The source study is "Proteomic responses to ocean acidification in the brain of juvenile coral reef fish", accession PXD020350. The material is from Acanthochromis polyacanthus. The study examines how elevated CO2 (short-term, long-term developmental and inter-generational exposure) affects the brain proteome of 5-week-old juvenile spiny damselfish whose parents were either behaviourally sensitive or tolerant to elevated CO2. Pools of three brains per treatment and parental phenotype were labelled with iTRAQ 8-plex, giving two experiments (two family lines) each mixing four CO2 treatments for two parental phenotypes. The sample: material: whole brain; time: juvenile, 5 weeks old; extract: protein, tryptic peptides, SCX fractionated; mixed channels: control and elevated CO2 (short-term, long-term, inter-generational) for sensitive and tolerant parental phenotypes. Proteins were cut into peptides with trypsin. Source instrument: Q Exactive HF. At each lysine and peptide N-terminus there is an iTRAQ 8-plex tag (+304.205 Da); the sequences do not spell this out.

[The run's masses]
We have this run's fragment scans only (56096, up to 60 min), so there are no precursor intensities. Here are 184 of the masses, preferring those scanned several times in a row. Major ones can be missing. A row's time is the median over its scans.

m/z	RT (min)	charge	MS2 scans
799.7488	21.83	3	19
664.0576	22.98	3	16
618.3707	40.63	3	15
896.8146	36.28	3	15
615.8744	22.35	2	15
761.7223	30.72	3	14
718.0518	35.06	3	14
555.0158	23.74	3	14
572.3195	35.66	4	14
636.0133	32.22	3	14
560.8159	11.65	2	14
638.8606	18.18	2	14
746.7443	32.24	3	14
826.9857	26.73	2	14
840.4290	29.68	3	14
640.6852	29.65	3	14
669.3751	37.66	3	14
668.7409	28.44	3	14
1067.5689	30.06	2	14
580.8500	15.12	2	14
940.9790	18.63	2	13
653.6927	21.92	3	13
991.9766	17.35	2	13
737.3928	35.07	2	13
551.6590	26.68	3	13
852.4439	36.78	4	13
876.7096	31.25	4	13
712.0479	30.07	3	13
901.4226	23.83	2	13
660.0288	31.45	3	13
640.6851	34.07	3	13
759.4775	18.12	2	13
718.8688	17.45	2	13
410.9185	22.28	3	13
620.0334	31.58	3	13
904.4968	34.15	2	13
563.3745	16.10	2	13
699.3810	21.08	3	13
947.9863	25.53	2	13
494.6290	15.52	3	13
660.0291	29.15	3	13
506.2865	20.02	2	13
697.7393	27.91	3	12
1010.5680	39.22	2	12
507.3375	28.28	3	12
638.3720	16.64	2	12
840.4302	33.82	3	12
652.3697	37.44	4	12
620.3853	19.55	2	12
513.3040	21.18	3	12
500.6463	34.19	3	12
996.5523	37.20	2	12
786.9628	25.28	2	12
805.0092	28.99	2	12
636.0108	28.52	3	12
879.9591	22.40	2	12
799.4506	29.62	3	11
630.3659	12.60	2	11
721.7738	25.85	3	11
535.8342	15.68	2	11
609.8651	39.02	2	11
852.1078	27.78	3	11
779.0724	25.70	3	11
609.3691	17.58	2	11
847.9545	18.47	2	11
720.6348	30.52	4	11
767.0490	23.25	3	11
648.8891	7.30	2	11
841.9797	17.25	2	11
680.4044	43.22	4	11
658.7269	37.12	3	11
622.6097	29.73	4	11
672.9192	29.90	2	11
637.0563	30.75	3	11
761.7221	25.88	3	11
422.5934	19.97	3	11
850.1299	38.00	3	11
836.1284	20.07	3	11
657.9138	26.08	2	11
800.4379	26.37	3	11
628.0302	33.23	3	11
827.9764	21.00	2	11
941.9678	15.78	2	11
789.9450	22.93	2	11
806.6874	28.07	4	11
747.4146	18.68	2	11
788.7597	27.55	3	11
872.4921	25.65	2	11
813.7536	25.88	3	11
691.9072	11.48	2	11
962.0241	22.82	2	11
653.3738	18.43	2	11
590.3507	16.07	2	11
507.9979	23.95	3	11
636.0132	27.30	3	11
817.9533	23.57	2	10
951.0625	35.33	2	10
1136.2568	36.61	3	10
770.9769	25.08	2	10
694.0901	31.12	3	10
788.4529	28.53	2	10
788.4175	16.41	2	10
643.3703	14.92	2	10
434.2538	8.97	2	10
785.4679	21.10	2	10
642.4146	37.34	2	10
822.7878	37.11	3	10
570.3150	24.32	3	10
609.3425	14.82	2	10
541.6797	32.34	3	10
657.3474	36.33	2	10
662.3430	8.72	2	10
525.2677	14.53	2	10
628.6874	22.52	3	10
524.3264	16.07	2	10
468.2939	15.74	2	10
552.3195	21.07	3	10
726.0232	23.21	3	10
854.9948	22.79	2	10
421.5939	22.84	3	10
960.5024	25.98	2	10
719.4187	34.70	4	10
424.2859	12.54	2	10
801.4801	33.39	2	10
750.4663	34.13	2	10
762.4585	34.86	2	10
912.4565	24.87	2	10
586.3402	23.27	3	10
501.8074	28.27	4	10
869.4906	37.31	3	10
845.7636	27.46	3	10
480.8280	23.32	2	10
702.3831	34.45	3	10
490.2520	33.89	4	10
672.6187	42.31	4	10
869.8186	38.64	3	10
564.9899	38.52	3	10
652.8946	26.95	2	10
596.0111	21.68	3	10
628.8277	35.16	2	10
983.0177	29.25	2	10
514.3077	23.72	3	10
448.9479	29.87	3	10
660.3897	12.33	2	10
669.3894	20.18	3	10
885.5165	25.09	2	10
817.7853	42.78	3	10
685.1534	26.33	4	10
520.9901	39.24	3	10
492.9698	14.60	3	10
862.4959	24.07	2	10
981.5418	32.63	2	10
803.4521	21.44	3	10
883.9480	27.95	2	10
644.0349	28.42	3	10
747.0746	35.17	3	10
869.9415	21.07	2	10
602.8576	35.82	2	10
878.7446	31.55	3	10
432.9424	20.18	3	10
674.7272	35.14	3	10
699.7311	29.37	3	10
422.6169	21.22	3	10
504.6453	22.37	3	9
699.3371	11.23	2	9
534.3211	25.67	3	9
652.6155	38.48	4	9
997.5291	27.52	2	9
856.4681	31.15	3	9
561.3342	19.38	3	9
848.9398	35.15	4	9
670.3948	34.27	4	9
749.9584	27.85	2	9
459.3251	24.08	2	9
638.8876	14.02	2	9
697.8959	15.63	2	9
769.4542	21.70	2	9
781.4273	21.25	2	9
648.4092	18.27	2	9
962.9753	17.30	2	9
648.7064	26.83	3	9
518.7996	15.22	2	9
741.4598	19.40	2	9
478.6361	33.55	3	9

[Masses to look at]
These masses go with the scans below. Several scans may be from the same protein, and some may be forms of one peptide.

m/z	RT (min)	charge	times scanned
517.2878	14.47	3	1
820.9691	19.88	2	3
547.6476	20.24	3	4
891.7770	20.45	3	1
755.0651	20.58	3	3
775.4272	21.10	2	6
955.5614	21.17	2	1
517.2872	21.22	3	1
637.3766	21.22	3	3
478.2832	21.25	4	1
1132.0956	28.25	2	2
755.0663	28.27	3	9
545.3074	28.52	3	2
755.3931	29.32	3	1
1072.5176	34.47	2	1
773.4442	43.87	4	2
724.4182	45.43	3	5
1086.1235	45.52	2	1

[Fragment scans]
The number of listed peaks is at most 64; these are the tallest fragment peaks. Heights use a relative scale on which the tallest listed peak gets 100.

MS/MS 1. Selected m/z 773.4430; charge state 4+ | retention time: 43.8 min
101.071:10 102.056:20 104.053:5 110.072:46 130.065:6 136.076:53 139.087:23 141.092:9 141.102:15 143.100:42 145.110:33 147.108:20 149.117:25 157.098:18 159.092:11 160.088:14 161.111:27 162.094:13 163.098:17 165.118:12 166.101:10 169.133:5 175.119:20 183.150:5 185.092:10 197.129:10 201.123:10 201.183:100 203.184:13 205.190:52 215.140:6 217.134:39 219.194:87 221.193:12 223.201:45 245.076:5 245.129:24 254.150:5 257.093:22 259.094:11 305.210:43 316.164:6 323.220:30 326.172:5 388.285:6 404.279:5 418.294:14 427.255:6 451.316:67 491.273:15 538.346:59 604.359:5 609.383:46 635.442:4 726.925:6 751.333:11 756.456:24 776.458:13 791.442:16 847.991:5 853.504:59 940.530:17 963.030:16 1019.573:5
Sequence: TSLEGKIDELTELLSPFASK
Match confidence: confident, 99%
Alternatives: none
Protein: Apolipoprotein Eb (A0A3Q1F5C2)
Identified fragments: 451.316 is y1, 538.346 is y2, 609.383 is y3, 756.456 is y4, 853.504 is y5, 427.255 is y5^2+, 940.530 is y6, 726.925 is b8^2+, 791.442 is b9^2+, 847.991 is b10^2+, 963.030 is b12^2+, 1019.573 is b13^2+, 604.359 is b6-NH3^2+, 316.164 is internal PFA, 102.056 is immonium E, 305.210 is cleaved tag

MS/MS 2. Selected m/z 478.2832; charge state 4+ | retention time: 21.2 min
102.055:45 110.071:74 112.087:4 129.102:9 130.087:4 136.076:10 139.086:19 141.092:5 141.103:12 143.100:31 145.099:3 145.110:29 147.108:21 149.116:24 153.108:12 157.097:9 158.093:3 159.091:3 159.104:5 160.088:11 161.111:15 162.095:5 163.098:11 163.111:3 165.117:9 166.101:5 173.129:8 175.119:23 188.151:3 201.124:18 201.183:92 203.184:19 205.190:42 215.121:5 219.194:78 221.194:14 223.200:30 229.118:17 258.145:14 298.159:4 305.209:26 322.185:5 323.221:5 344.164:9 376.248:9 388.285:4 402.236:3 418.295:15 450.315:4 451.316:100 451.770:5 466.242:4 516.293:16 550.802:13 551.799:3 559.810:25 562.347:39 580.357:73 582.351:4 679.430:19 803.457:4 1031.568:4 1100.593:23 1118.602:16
Sequence: IRDNVESIVEK
Match confidence: confident, 99%
Alternatives: none
Protein: Apolipoprotein Eb (A0A3Q1F5C2)
Identified fragments: 451.316 is y1, 580.357 is y2, 679.430 is y3, 418.295 is b1, 803.457 is b4, 402.236 is b4^2+, 451.770 is b5^2+, 1031.568 is b6, 516.293 is b6^2+, 1118.602 is b7, 559.810 is b7^2+, 562.347 is y2-H2O, 1100.593 is b7-H2O, 550.802 is b7-H2O^2+, 102.055 is immonium E, 112.087 is immonium R-NH3, 305.209 is cleaved tag

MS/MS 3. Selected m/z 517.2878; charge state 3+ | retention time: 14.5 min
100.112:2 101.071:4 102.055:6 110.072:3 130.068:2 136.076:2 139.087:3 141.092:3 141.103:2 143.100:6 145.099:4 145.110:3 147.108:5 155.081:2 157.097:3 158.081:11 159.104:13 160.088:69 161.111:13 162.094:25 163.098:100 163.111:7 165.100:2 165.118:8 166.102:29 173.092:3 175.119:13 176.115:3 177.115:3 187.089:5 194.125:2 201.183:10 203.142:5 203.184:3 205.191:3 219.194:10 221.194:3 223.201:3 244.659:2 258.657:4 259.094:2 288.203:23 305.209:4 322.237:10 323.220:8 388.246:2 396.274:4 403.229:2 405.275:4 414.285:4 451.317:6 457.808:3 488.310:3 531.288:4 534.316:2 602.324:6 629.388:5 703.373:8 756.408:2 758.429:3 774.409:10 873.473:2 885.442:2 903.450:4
Sequence: TQLEATAQDLR
Match confidence: confident, 99%
Alternatives: none
Protein: Apolipoprotein Eb (A0A3Q1F5C2)
Identified fragments: 175.119 is y1, 288.203 is y2, 403.229 is y3, 531.288 is y4, 602.324 is y5, 703.373 is y6, 774.409 is y7, 903.450 is y8, 534.316 is b2, 885.442 is y8-H2O, 629.388 is b3-H2O, 758.429 is b4-H2O, 101.071 is immonium Q, 102.055 is immonium E

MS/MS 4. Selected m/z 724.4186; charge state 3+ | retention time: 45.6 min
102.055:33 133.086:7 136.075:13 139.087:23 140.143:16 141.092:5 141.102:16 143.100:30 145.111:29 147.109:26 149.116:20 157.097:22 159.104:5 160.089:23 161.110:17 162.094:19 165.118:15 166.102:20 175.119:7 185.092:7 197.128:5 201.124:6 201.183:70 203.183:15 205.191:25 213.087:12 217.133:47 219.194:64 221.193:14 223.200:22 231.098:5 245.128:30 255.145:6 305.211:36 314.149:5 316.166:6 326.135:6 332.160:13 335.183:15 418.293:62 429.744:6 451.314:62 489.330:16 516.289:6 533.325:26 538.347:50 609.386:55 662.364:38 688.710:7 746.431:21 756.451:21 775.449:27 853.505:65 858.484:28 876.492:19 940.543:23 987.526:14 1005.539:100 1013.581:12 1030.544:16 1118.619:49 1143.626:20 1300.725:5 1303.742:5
Compared with scan 1, the neutral mass is about 919.51 Da lighter. Recurring here: scan 1's y1, y2, y3, y4, y5 and y6.
Sequence: IDELTELLSPFASK
Match confidence: confident, 99%
Alternatives: none
Protein: Apolipoprotein Eb (A0A3Q1F5C2)
Identified fragments: 451.314 is y1, 538.347 is y2, 609.386 is y3, 756.451 is y4, 853.505 is y5, 940.543 is y6, 418.293 is b1, 533.325 is b2, 662.364 is b3, 775.449 is b4, 876.492 is b5, 1005.539 is b6, 1118.619 is b7, 746.431 is y11-H2O^2+, 858.484 is b5-H2O, 987.526 is b6-H2O, 1300.725 is b9-H2O, 157.097 is internal SP-CO, 185.092 is internal SP, 201.124 is internal LS, 213.087 is internal TE-H2O, 217.133 is internal PF-CO, 231.098 is internal TE, 245.128 is internal PF, 314.149 is internal SPF-H2O, 316.166 is internal PFA, 332.160 is internal SPF, 102.055 is immonium E, 305.211 is cleaved tag

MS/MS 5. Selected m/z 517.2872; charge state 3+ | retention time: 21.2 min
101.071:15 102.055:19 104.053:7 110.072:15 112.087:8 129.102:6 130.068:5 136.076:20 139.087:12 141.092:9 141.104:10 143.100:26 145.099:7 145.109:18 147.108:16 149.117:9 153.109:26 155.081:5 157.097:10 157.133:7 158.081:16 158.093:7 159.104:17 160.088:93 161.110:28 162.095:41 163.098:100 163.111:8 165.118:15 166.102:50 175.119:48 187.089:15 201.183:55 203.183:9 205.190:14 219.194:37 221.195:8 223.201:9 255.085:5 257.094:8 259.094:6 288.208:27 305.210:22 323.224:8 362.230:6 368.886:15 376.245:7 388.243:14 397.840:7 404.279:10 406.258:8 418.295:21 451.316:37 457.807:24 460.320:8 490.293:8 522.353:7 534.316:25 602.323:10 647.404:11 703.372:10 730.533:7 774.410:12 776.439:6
Same precursor as scan 3, but 7 min later. Shared peaks include that scan's b2, y1, y2, y5, y6 and y7.
Sequence: TQLEATAQDLR
Match confidence: probable, 90%
Alternatives: none
Protein: Apolipoprotein Eb (A0A3Q1F5C2)
Identified fragments: 175.119 is y1, 288.208 is y2, 602.323 is y5, 703.372 is y6, 774.410 is y7, 406.258 is b1, 534.316 is b2, 647.404 is b3, 776.439 is b4, 158.093 is y1-NH3, 101.071 is immonium Q, 102.055 is immonium E, 112.087 is immonium R-NH3, 305.210 is cleaved tag

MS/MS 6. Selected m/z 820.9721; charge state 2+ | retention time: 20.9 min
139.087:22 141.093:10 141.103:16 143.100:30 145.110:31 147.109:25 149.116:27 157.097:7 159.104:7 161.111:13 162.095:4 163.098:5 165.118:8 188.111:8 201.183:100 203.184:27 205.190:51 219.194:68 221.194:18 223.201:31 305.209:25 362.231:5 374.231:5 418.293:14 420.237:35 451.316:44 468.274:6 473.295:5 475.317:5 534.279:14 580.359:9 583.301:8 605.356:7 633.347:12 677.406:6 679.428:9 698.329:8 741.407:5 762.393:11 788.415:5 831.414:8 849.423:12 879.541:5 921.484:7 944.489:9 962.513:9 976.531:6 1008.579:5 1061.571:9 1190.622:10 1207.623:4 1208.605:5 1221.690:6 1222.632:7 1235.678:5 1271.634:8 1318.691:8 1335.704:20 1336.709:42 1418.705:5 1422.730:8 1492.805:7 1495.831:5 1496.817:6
Against scan 2, the neutral mass is about 269.17 Da lighter. The peaks in common include that scan's y1, y2 and y3. Moved by the same mass: that scan's b4 to 534.279 (b2 here), b6 to 762.393 (b4 here), b7 to 849.423 (b5 here).
Sequence: DNVESIVEK
Match confidence: confident, 99%
Alternatives: none
Protein: Apolipoprotein Eb (A0A3Q1F5C2)
Identified fragments: 451.316 is y1, 580.359 is y2, 679.428 is y3, 879.541 is y5, 1008.579 is y6, 1221.690 is y8, 420.237 is b1, 534.279 is b2, 633.347 is b3, 762.393 is b4, 849.423 is b5, 962.513 is b6, 1061.571 is b7, 1190.622 is b8, 831.414 is b5-H2O, 944.489 is b6-H2O, 605.356 is a3, 305.209 is cleaved tag

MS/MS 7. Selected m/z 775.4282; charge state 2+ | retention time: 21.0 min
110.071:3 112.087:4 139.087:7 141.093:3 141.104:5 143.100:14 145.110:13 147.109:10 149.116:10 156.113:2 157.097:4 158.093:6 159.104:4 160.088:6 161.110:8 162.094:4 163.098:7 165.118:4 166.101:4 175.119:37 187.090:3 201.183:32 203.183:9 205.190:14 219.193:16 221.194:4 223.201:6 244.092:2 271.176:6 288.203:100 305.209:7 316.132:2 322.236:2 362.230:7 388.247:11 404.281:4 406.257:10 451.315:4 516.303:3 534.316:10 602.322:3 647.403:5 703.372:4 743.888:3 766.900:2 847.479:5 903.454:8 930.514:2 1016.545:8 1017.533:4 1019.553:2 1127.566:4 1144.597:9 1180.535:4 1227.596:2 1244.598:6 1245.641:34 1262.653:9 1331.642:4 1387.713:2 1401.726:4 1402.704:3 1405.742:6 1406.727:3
Same neutral mass as scan 3, in a different charge state, but 7 min later. Shared peaks include scan 3's b2, y1, y2, y5, y6 and y8.
Sequence: TQLEATAQDLR
Match confidence: confident, 99%
Alternatives: none
Protein: Apolipoprotein Eb (A0A3Q1F5C2)
Identified fragments: 175.119 is y1, 288.203 is y2, 602.322 is y5, 703.372 is y6, 903.454 is y8, 1016.545 is y9, 1144.597 is y10, 406.257 is b1, 534.316 is b2, 647.403 is b3, 847.479 is b5, 1019.553 is b7, 1262.653 is b9, 158.093 is y1-NH3, 271.176 is y2-NH3, 1127.566 is y10-NH3, 516.303 is b2-H2O, 930.514 is b6-H2O, 1245.641 is b9-NH3, 244.092 is internal QD, 112.087 is immonium R-NH3

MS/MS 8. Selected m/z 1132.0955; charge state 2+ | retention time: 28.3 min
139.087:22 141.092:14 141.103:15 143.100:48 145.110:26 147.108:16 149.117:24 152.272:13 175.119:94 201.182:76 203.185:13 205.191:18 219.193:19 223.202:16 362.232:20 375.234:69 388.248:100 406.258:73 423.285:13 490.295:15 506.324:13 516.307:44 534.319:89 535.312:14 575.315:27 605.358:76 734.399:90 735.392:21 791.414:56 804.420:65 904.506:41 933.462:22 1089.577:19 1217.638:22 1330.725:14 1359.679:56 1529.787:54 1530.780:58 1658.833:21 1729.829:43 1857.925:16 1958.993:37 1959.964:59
Sequence: TQAEGLGQQLETQAESIR
Match confidence: confident, 99%
Alternatives: none
Protein: Apolipoprotein Eb (A0A3Q1F5C2)
Identified fragments: 175.119 is y1, 375.234 is y3, 575.315 is y5, 804.420 is y7, 933.462 is y8, 1359.679 is y12, 1529.787 is y14, 1658.833 is y15, 1857.925 is y17, 406.258 is b1, 534.319 is b2, 605.358 is b3, 734.399 is b4, 791.414 is b5, 904.506 is b6, 1089.577 is b8, 1217.638 is b9, 1330.725 is b10, 516.307 is b2-H2O, 506.324 is a2, 1530.780 is y14 iso1

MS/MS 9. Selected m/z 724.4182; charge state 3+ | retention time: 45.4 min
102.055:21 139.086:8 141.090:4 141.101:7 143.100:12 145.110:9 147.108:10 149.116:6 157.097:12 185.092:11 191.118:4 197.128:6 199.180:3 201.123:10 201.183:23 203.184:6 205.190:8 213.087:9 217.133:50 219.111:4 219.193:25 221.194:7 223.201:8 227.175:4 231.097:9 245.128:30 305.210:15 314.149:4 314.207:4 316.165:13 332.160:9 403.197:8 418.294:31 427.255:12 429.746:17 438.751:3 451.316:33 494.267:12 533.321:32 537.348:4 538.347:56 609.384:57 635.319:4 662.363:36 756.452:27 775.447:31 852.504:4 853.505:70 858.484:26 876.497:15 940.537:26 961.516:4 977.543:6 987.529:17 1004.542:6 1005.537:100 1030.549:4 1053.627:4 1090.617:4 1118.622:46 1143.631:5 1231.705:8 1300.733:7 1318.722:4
Same precursor as scan 4 and at about the same time. The peaks in common include scan 4's b6, b7, y1, y2, y3, y4, y5 and y6.
Sequence: IDELTELLSPFASK
Match confidence: confident, 99%
Alternatives: none
Protein: Apolipoprotein Eb (A0A3Q1F5C2)
Identified fragments: 451.316 is y1, 538.347 is y2, 609.384 is y3, 756.452 is y4, 853.505 is y5, 427.255 is y5^2+, 940.537 is y6, 1053.627 is y7, 418.294 is b1, 533.321 is b2, 662.363 is b3, 775.447 is b4, 876.497 is b5, 1005.537 is b6, 1118.622 is b7, 1231.705 is b8, 858.484 is b5-H2O, 987.529 is b6-H2O, 1300.733 is b9-H2O, 977.543 is a6, 157.097 is internal SP-CO, 185.092 is internal SP, 191.118 is internal FA-CO, 199.180 is internal LL-CO, 201.123 is internal LS, 213.087 is internal TE-H2O, 217.133 is internal PF-CO, 219.111 is internal FA, 227.175 is internal LL, 231.097 is internal TE, 245.128 is internal PF, 314.149 is internal SPF-H2O, 314.207 is internal LLS, 316.165 is internal PFA, 332.160 is internal SPF, 403.197 is internal SPFA, 102.055 is immonium E, 305.210 is cleaved tag

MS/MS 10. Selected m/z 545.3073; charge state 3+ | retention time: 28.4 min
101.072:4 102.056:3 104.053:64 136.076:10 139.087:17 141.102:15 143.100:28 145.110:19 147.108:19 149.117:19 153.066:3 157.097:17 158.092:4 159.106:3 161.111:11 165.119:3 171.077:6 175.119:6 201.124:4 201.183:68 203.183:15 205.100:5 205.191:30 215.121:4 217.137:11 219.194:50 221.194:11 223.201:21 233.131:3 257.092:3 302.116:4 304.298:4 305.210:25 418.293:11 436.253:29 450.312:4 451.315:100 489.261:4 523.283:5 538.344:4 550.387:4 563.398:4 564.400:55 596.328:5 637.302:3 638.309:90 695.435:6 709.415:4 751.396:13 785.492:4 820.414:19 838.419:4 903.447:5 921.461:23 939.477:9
Sequence: MSDISTMLK
Match confidence: confident, 99%
Alternatives: none
Protein: Apolipoprotein Eb (A0A3Q1F5C2)
Identified fragments: 451.315 is y1, 564.400 is y2, 695.435 is y3, 436.253 is b1, 523.283 is b2, 638.309 is b3, 751.396 is b4, 838.419 is b5, 939.477 is b6, 820.414 is b5-H2O, 921.461 is b6-H2O, 201.124 is internal IS, 104.053 is immonium M, 305.210 is cleaved tag

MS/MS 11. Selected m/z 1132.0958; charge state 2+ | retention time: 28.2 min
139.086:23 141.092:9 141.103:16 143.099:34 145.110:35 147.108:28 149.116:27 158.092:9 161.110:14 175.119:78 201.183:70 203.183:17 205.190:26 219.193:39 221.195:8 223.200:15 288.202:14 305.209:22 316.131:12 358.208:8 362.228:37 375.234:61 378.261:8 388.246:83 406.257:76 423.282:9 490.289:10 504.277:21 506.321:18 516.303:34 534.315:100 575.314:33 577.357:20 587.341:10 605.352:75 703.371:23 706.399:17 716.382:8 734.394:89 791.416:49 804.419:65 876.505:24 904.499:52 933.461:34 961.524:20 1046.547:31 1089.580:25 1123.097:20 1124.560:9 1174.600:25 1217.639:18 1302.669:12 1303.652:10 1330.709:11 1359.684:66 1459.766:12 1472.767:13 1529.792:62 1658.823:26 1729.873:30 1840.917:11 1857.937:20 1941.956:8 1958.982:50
Same precursor as scan 8 and at about the same time. Recurring here: that scan's y3, y5, y7, y8, y12, y14, y15 and y17.
Sequence: TQAEGLGQQLETQAESIR
Match confidence: confident, 99%
Alternatives: none
Protein: Apolipoprotein Eb (A0A3Q1F5C2)
Identified fragments: 175.119 is y1, 288.202 is y2, 375.234 is y3, 504.277 is y4, 575.314 is y5, 703.371 is y6, 804.419 is y7, 933.461 is y8, 1046.547 is y9, 1174.600 is y10, 1302.669 is y11, 1359.684 is y12, 1472.767 is y13, 1529.792 is y14, 1658.823 is y15, 1729.873 is y16, 1857.937 is y17, 406.257 is b1, 534.315 is b2, 605.352 is b3, 734.394 is b4, 791.416 is b5, 904.499 is b6, 961.524 is b7, 1089.580 is b8, 1217.639 is b9, 1330.709 is b10, 1459.766 is b11, 158.092 is y1-NH3, 358.208 is y3-NH3, 1840.917 is y17-NH3, 516.303 is b2-H2O, 587.341 is b3-H2O, 716.382 is b4-H2O, 378.261 is a1, 506.321 is a2, 577.357 is a3, 706.399 is a4, 876.505 is a6, 1123.097 is parent-H2O^2+, 305.209 is cleaved tag

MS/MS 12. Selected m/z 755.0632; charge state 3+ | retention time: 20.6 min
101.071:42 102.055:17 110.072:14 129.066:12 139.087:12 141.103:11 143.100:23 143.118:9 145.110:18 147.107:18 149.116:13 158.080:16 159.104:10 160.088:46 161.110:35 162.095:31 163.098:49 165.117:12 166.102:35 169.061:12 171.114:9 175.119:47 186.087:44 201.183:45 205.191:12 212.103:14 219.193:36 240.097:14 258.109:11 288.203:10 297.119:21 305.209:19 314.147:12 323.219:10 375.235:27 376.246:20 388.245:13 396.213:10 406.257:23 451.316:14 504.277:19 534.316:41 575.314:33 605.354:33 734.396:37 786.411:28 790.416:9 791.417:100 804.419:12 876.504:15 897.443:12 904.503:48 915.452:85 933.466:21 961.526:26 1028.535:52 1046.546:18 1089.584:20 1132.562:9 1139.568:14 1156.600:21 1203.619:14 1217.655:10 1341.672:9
The same neutral mass as scan 8, in a different charge state, but 8 min earlier. Recurring here: scan 8's b6, b8, b9, y1, y3, y5, y7 and y8.
Sequence: TQAEGLGQQLETQAESIR
Match confidence: confident, 99%
Alternatives: none
Protein: Apolipoprotein Eb (A0A3Q1F5C2)
Identified fragments: 175.119 is y1, 288.203 is y2, 375.235 is y3, 504.277 is y4, 575.314 is y5, 804.419 is y7, 933.466 is y8, 1046.546 is y9, 406.257 is b1, 534.316 is b2, 605.354 is b3, 734.396 is b4, 791.417 is b5, 904.503 is b6, 961.526 is b7, 1089.584 is b8, 1217.655 is b9, 786.411 is y7-H2O, 915.452 is y8-H2O, 1028.535 is y9-H2O, 1156.600 is y10-H2O, 1341.672 is y12-H2O, 876.504 is a6, 143.118 is internal GL-CO, 171.114 is internal GL, 186.087 is internal GQ, 240.097 is internal AEG-H2O, 258.109 is internal AEG, 314.147 is internal GQQ, 101.071 is immonium Q, 102.055 is immonium E

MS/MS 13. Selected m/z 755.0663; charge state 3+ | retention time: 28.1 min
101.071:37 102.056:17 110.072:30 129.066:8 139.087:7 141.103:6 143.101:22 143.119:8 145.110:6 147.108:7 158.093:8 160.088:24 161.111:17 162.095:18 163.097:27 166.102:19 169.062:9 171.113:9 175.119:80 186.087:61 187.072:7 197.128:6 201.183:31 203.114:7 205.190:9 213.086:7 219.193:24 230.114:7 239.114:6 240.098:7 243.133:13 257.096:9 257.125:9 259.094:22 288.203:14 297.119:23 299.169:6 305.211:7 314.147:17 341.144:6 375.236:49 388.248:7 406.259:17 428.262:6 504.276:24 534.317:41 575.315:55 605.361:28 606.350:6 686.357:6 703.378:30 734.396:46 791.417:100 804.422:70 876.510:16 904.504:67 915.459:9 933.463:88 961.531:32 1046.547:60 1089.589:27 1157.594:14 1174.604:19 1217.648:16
Same neutral mass as scan 11, at another charge and at about the same time. Recurring here: scan 11's y3, y4, y5, y6, y7, y8, y9 and y10.
Sequence: TQAEGLGQQLETQAESIR
Match confidence: confident, 99%
Alternatives: none
Protein: Apolipoprotein Eb (A0A3Q1F5C2)
Identified fragments: 175.119 is y1, 288.203 is y2, 375.236 is y3, 504.276 is y4, 575.315 is y5, 703.378 is y6, 804.422 is y7, 933.463 is y8, 1046.547 is y9, 1174.604 is y10, 406.259 is b1, 534.317 is b2, 605.361 is b3, 734.396 is b4, 791.417 is b5, 904.504 is b6, 961.531 is b7, 1089.589 is b8, 1217.648 is b9, 158.093 is y1-NH3, 686.357 is y6-NH3, 915.459 is y8-H2O, 1157.594 is y10-NH3, 876.510 is a6, 143.119 is internal GL-CO, 169.062 is internal EG-H2O, 171.113 is internal GL, 186.087 is internal GQ, 187.072 is internal EG, 230.114 is internal TQ, 243.133 is internal LE, 257.125 is internal QQ, 299.169 is internal LGQ, 314.147 is internal GQQ, 101.071 is immonium Q, 102.056 is immonium E, 305.211 is cleaved tag

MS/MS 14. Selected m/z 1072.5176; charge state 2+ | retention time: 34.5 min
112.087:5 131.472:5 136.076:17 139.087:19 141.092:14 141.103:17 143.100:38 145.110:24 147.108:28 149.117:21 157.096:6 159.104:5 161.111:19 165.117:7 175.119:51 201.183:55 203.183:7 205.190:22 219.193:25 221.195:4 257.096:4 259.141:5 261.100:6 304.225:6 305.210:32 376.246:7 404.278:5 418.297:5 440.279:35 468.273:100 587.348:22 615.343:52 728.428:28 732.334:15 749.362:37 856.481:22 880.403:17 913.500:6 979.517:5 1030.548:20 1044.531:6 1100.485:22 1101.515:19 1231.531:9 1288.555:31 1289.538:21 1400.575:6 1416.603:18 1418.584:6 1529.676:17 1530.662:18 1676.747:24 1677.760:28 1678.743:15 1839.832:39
Sequence: YFLQGMGYMPSASMTR
Match confidence: likely, 65%
Alternatives: YFIQGMGYMPSASMTR (unlikely, 35%)
I/L variants: identical fragment masses.
Protein: NDRG family member 4 (A0A3Q1EHI8)
Identified fragments (top candidate): 175.119 is y1, 749.362 is y7, 880.403 is y8, 1100.485 is y10, 1231.531 is y11, 1288.555 is y12, 1416.603 is y13, 1529.676 is y14, 1676.747 is y15, 468.273 is b1, 615.343 is b2, 728.428 is b3, 856.481 is b4, 913.500 is b5, 1044.531 is b6, 259.141 is y2-NH3, 732.334 is y7-NH3, 440.279 is a1, 587.348 is a2, 112.087 is immonium R-NH3, 136.076 is immonium Y, 305.210 is cleaved tag, 1677.760 is y15 iso1

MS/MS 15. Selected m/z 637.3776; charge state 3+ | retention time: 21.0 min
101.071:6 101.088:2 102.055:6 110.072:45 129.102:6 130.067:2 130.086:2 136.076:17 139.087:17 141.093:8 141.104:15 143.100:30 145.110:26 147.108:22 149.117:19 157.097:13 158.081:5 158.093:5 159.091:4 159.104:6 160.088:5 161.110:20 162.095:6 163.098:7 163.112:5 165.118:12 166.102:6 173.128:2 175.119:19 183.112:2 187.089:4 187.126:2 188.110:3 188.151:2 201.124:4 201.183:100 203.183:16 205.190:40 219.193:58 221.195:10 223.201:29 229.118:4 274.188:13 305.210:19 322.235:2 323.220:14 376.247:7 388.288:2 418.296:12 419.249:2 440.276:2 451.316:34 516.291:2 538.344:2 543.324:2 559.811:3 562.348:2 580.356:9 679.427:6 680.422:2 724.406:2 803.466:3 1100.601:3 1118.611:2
The same neutral mass as scan 2, in a different charge state and at about the same time. Shared peaks include scan 2's b1, b4, b6^2+, b7, b7^2+, y1, y2 and y3.
Sequence: IRDNVESIVEK
Match confidence: probable, 90%
Alternatives: none
Protein: Apolipoprotein Eb (A0A3Q1F5C2)
Identified fragments: 451.316 is y1, 580.356 is y2, 679.427 is y3, 440.276 is y5^2+, 418.296 is b1, 803.466 is b4, 516.291 is b6^2+, 1118.611 is b7, 559.811 is b7^2+, 562.348 is y2-H2O, 1100.601 is b7-H2O, 102.055 is immonium E, 305.210 is cleaved tag

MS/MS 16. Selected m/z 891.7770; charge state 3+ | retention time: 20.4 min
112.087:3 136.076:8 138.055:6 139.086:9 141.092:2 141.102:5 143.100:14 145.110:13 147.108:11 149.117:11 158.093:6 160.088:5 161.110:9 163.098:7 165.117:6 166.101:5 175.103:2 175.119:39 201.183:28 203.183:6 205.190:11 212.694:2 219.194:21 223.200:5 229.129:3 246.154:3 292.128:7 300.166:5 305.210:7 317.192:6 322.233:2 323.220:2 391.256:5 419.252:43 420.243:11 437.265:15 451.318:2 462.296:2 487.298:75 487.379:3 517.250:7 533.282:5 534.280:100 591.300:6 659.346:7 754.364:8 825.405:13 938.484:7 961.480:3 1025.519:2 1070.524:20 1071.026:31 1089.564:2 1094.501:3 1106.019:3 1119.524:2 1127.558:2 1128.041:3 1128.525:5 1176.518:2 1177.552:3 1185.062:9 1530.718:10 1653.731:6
Sequence: unidentified

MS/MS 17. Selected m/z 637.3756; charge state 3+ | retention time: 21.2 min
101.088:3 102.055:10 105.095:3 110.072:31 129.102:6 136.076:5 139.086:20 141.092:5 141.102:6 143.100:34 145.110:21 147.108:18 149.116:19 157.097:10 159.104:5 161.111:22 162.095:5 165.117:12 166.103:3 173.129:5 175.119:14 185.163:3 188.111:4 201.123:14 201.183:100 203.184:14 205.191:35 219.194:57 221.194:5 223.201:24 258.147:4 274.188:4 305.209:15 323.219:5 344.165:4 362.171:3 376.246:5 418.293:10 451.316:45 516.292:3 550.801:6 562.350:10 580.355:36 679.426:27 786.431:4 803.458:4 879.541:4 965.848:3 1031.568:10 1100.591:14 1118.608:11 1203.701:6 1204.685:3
The same neutral mass as scan 2, at another charge and at about the same time. The peaks in common include that scan's b1, b4, b6, b6^2+, b7, y1, y2 and y3.
Sequence: IRDNVESIVEK
Match confidence: confident, 99%
Alternatives: none
Protein: Apolipoprotein Eb (A0A3Q1F5C2)
Identified fragments: 451.316 is y1, 580.355 is y2, 679.426 is y3, 879.541 is y5, 418.293 is b1, 803.458 is b4, 1031.568 is b6, 516.292 is b6^2+, 1118.608 is b7, 562.350 is y2-H2O, 1203.701 is y8-H2O, 1204.685 is y8-NH3, 786.431 is b4-NH3, 1100.591 is b7-H2O, 550.801 is b7-H2O^2+, 102.055 is immonium E, 305.209 is cleaved tag

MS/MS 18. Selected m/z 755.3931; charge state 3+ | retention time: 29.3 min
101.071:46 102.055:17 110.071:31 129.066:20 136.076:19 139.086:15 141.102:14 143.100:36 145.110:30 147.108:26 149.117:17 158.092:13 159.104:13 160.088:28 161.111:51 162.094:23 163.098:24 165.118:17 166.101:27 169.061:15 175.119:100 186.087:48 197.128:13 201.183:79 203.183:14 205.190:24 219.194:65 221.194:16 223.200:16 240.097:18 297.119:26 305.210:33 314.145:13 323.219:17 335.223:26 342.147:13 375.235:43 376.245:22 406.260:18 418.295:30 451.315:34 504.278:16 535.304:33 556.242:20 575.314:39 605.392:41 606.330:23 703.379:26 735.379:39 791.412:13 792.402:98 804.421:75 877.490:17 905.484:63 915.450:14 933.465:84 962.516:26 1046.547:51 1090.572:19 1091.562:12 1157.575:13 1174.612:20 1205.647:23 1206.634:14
Compared with scan 13, this peptide measures about 0.98 Da heavier. The peaks in common include scan 13's y3, y4, y5, y6, y7, y8, y9 and y10. Moved by the same mass: that scan's b2 to 535.304, b4 to 735.379, b5 to 792.402, b6 to 905.484, b7 to 962.516.
Sequence: TQ[+0.9840]AEGLGQQLETQAESIR
Match confidence: confident, 99%
Alternatives: none
Protein: Apolipoprotein Eb (A0A3Q1F5C2)
Identified fragments: 175.119 is y1, 375.235 is y3, 504.278 is y4, 575.314 is y5, 703.379 is y6, 804.421 is y7, 933.465 is y8, 1046.547 is y9, 1174.612 is y10, 406.260 is b1, 535.304 is b2, 735.379 is b4, 792.402 is b5, 905.484 is b6, 962.516 is b7, 1090.572 is b8, 158.092 is y1-NH3, 915.450 is y8-H2O, 1157.575 is y10-NH3, 877.490 is a6, 186.087 is internal GQ, 314.145 is internal GQQ, 101.071 is immonium Q, 102.055 is immonium E, 305.210 is cleaved tag

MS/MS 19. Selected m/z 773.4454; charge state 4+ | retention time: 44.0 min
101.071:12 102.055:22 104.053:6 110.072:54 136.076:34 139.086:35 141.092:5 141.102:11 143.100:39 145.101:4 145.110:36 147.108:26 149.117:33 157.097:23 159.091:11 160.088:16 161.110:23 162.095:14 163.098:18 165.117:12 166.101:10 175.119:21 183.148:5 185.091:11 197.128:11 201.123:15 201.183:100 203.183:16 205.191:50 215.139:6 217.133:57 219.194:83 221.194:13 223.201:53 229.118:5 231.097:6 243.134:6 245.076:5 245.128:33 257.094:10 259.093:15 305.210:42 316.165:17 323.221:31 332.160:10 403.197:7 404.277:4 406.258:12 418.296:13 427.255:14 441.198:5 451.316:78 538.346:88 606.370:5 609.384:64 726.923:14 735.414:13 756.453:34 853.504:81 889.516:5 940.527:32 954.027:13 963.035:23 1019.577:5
Same precursor as scan 1 and at about the same time. Recurring here: scan 1's b13^2+, y1, y2, y3, y4, y5, y5^2+ and y6.
Sequence: TSLEGKIDELTELLSPFASK
Match confidence: confident, 99%
Alternatives: none
Protein: Apolipoprotein Eb (A0A3Q1F5C2)
Identified fragments: 451.316 is y1, 538.346 is y2, 609.384 is y3, 756.453 is y4, 853.504 is y5, 427.255 is y5^2+, 940.527 is y6, 406.258 is b1, 606.370 is b3, 735.414 is b4, 726.923 is b8^2+, 963.035 is b12^2+, 1019.577 is b13^2+, 889.516 is b11-H2O^2+, 954.027 is b12-H2O^2+, 316.165 is internal PFA, 332.160 is internal SPF, 403.197 is internal SPFA, 102.055 is immonium E, 305.210 is cleaved tag

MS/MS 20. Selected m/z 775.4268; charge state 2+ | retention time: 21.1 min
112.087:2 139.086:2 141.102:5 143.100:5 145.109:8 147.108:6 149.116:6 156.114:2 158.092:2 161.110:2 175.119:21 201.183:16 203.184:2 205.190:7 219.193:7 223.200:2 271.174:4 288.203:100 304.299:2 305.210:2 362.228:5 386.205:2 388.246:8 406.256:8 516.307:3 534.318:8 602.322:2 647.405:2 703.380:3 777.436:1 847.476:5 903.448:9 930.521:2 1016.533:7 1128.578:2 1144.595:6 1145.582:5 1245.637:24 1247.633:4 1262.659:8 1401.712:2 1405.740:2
Same neutral mass as scan 5, in a different charge state and at about the same time. Shared peaks include scan 5's b1, b2, b3, y1, y2, y5 and y6.
Sequence: TQLEATAQDLR
Match confidence: confident, 99%
Alternatives: none
Protein: Apolipoprotein Eb (A0A3Q1F5C2)
Identified fragments: 175.119 is y1, 288.203 is y2, 602.322 is y5, 703.380 is y6, 903.448 is y8, 1016.533 is y9, 1144.595 is y10, 406.256 is b1, 534.318 is b2, 647.405 is b3, 847.476 is b5, 1262.659 is b9, 158.092 is y1-NH3, 271.174 is y2-NH3, 386.205 is y3-NH3, 516.307 is b2-H2O, 930.521 is b6-H2O, 1245.637 is b9-NH3, 112.087 is immonium R-NH3, 305.210 is cleaved tag

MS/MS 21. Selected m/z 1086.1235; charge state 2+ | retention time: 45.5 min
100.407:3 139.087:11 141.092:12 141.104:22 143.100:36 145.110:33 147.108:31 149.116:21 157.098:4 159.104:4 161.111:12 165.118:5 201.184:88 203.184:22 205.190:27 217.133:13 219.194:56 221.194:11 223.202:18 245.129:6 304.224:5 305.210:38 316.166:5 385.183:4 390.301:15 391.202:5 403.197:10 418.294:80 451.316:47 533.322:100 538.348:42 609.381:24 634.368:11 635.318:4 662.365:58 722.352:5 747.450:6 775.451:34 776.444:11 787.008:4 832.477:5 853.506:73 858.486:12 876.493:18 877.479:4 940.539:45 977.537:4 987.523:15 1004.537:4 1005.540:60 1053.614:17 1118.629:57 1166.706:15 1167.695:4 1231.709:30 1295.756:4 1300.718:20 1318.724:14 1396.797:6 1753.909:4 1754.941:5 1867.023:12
Same neutral mass as scan 9, in a different charge state and at about the same time. Recurring here: that scan's b7, b8, y1, y2, y3, y5, y6 and y7.
Sequence: IDELTELLSPFASK
Match confidence: confident, 99%
Alternatives: none
Protein: Apolipoprotein Eb (A0A3Q1F5C2)
Identified fragments: 451.316 is y1, 538.348 is y2, 609.381 is y3, 853.506 is y5, 940.539 is y6, 1053.614 is y7, 1166.706 is y8, 1295.756 is y9, 1396.797 is y10, 877.479 is y13^2+, 418.294 is b1, 533.322 is b2, 662.365 is b3, 775.451 is b4, 876.493 is b5, 1005.540 is b6, 1118.629 is b7, 1231.709 is b8, 1318.724 is b9, 858.486 is b5-H2O, 987.523 is b6-H2O, 1300.718 is b9-H2O, 390.301 is a1, 634.368 is a3, 747.450 is a4, 977.537 is a6, 217.133 is internal PF-CO, 245.129 is internal PF, 316.166 is internal PFA, 403.197 is internal SPFA, 305.210 is cleaved tag

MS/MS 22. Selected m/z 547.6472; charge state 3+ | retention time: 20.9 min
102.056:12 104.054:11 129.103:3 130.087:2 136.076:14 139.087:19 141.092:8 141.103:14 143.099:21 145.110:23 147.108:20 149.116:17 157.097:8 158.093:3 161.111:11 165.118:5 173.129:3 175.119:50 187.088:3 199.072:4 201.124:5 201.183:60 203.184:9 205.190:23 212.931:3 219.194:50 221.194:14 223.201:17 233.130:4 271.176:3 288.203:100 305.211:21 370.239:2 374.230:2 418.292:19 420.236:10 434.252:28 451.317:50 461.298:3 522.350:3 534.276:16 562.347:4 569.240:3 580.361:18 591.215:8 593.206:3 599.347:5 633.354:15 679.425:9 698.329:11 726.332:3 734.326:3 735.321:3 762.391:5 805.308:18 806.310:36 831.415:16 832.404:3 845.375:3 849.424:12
Same neutral mass as scan 6, in a different charge state and at about the same time. Recurring here: that scan's b1, b2, b3, b4, b5, y1, y2 and y3.
Sequence: DNVESIVEK
Match confidence: confident, 99%
Alternatives: none
Protein: Apolipoprotein Eb (A0A3Q1F5C2)
Identified fragments: 451.317 is y1, 580.361 is y2, 679.425 is y3, 420.236 is b1, 534.276 is b2, 633.354 is b3, 762.391 is b4, 849.424 is b5, 562.347 is y2-H2O, 831.415 is b5-H2O, 832.404 is b5-NH3, 102.056 is immonium E, 305.211 is cleaved tag

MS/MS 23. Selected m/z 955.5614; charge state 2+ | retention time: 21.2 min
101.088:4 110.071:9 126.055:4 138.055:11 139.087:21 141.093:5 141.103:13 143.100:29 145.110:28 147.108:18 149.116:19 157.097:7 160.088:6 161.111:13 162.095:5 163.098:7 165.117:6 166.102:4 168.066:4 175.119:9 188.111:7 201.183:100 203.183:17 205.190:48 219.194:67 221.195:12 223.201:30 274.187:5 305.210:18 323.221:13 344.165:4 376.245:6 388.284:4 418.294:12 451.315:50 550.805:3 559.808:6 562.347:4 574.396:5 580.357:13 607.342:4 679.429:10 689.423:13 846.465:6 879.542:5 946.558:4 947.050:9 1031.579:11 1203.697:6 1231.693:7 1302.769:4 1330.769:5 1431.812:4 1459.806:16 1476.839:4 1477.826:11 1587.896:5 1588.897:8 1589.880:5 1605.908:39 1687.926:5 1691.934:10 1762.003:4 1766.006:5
Same neutral mass as scan 15, in a different charge state and at about the same time. The peaks in common include that scan's b1, b7^2+, y1, y2 and y3.
Sequence: IRDNVESIVEK
Match confidence: confident, 99%
Alternatives: none
Protein: Apolipoprotein Eb (A0A3Q1F5C2)
Identified fragments: 451.315 is y1, 580.357 is y2, 679.429 is y3, 879.542 is y5, 418.294 is b1, 574.396 is b2, 689.423 is b3, 1031.579 is b6, 559.808 is b7^2+, 1231.693 is b8, 1330.769 is b9, 1459.806 is b10, 562.347 is y2-H2O, 1203.697 is y8-H2O, 550.805 is b7-H2O^2+, 607.342 is b8-H2O^2+, 1302.769 is a9, 1431.812 is a10, 946.558 is parent-H2O^2+, 947.050 is parent-NH3^2+, 305.210 is cleaved tag

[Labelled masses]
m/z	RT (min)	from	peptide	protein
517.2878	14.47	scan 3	TQLEATAQDLR	Apolipoprotein Eb (A0A3Q1F5C2)
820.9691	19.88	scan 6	DNVESIVEK	Apolipoprotein Eb (A0A3Q1F5C2)
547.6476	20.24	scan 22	DNVESIVEK	Apolipoprotein Eb (A0A3Q1F5C2)
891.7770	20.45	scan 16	not assigned	-
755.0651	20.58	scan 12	TQAEGLGQQLETQAESIR	Apolipoprotein Eb (A0A3Q1F5C2)
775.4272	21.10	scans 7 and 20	TQLEATAQDLR	Apolipoprotein Eb (A0A3Q1F5C2)
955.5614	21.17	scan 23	IRDNVESIVEK	Apolipoprotein Eb (A0A3Q1F5C2)
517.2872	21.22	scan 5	TQLEATAQDLR	Apolipoprotein Eb (A0A3Q1F5C2)
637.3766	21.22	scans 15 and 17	IRDNVESIVEK	Apolipoprotein Eb (A0A3Q1F5C2)
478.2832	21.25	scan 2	IRDNVESIVEK	Apolipoprotein Eb (A0A3Q1F5C2)
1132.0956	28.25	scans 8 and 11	TQAEGLGQQLETQAESIR	Apolipoprotein Eb (A0A3Q1F5C2)
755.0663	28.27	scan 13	TQAEGLGQQLETQAESIR	Apolipoprotein Eb (A0A3Q1F5C2)
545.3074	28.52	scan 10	MSDISTMLK	Apolipoprotein Eb (A0A3Q1F5C2)
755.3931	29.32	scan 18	TQ[+0.9840]AEGLGQQLETQAESIR	Apolipoprotein Eb (A0A3Q1F5C2)
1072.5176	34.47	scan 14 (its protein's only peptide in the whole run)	YFLQGMGYMPSASMTR (I or L uncertain)	NDRG family member 4 (A0A3Q1EHI8) (rests on one peptide)
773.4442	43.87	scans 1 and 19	TSLEGKIDELTELLSPFASK	Apolipoprotein Eb (A0A3Q1F5C2)
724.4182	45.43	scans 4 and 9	IDELTELLSPFASK	Apolipoprotein Eb (A0A3Q1F5C2)
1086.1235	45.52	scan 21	IDELTELLSPFASK	Apolipoprotein Eb (A0A3Q1F5C2)

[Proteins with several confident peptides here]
- Scans 1, 2, 3, 4, 5, 6, 7, 8, 9, 10, 11, 12, 13, 15, 17, 18, 19, 20, 21, 22 and 23: 7 peptides of Apolipoprotein Eb (A0A3Q1F5C2). These scans cover residues 197-265 of its 268 residues.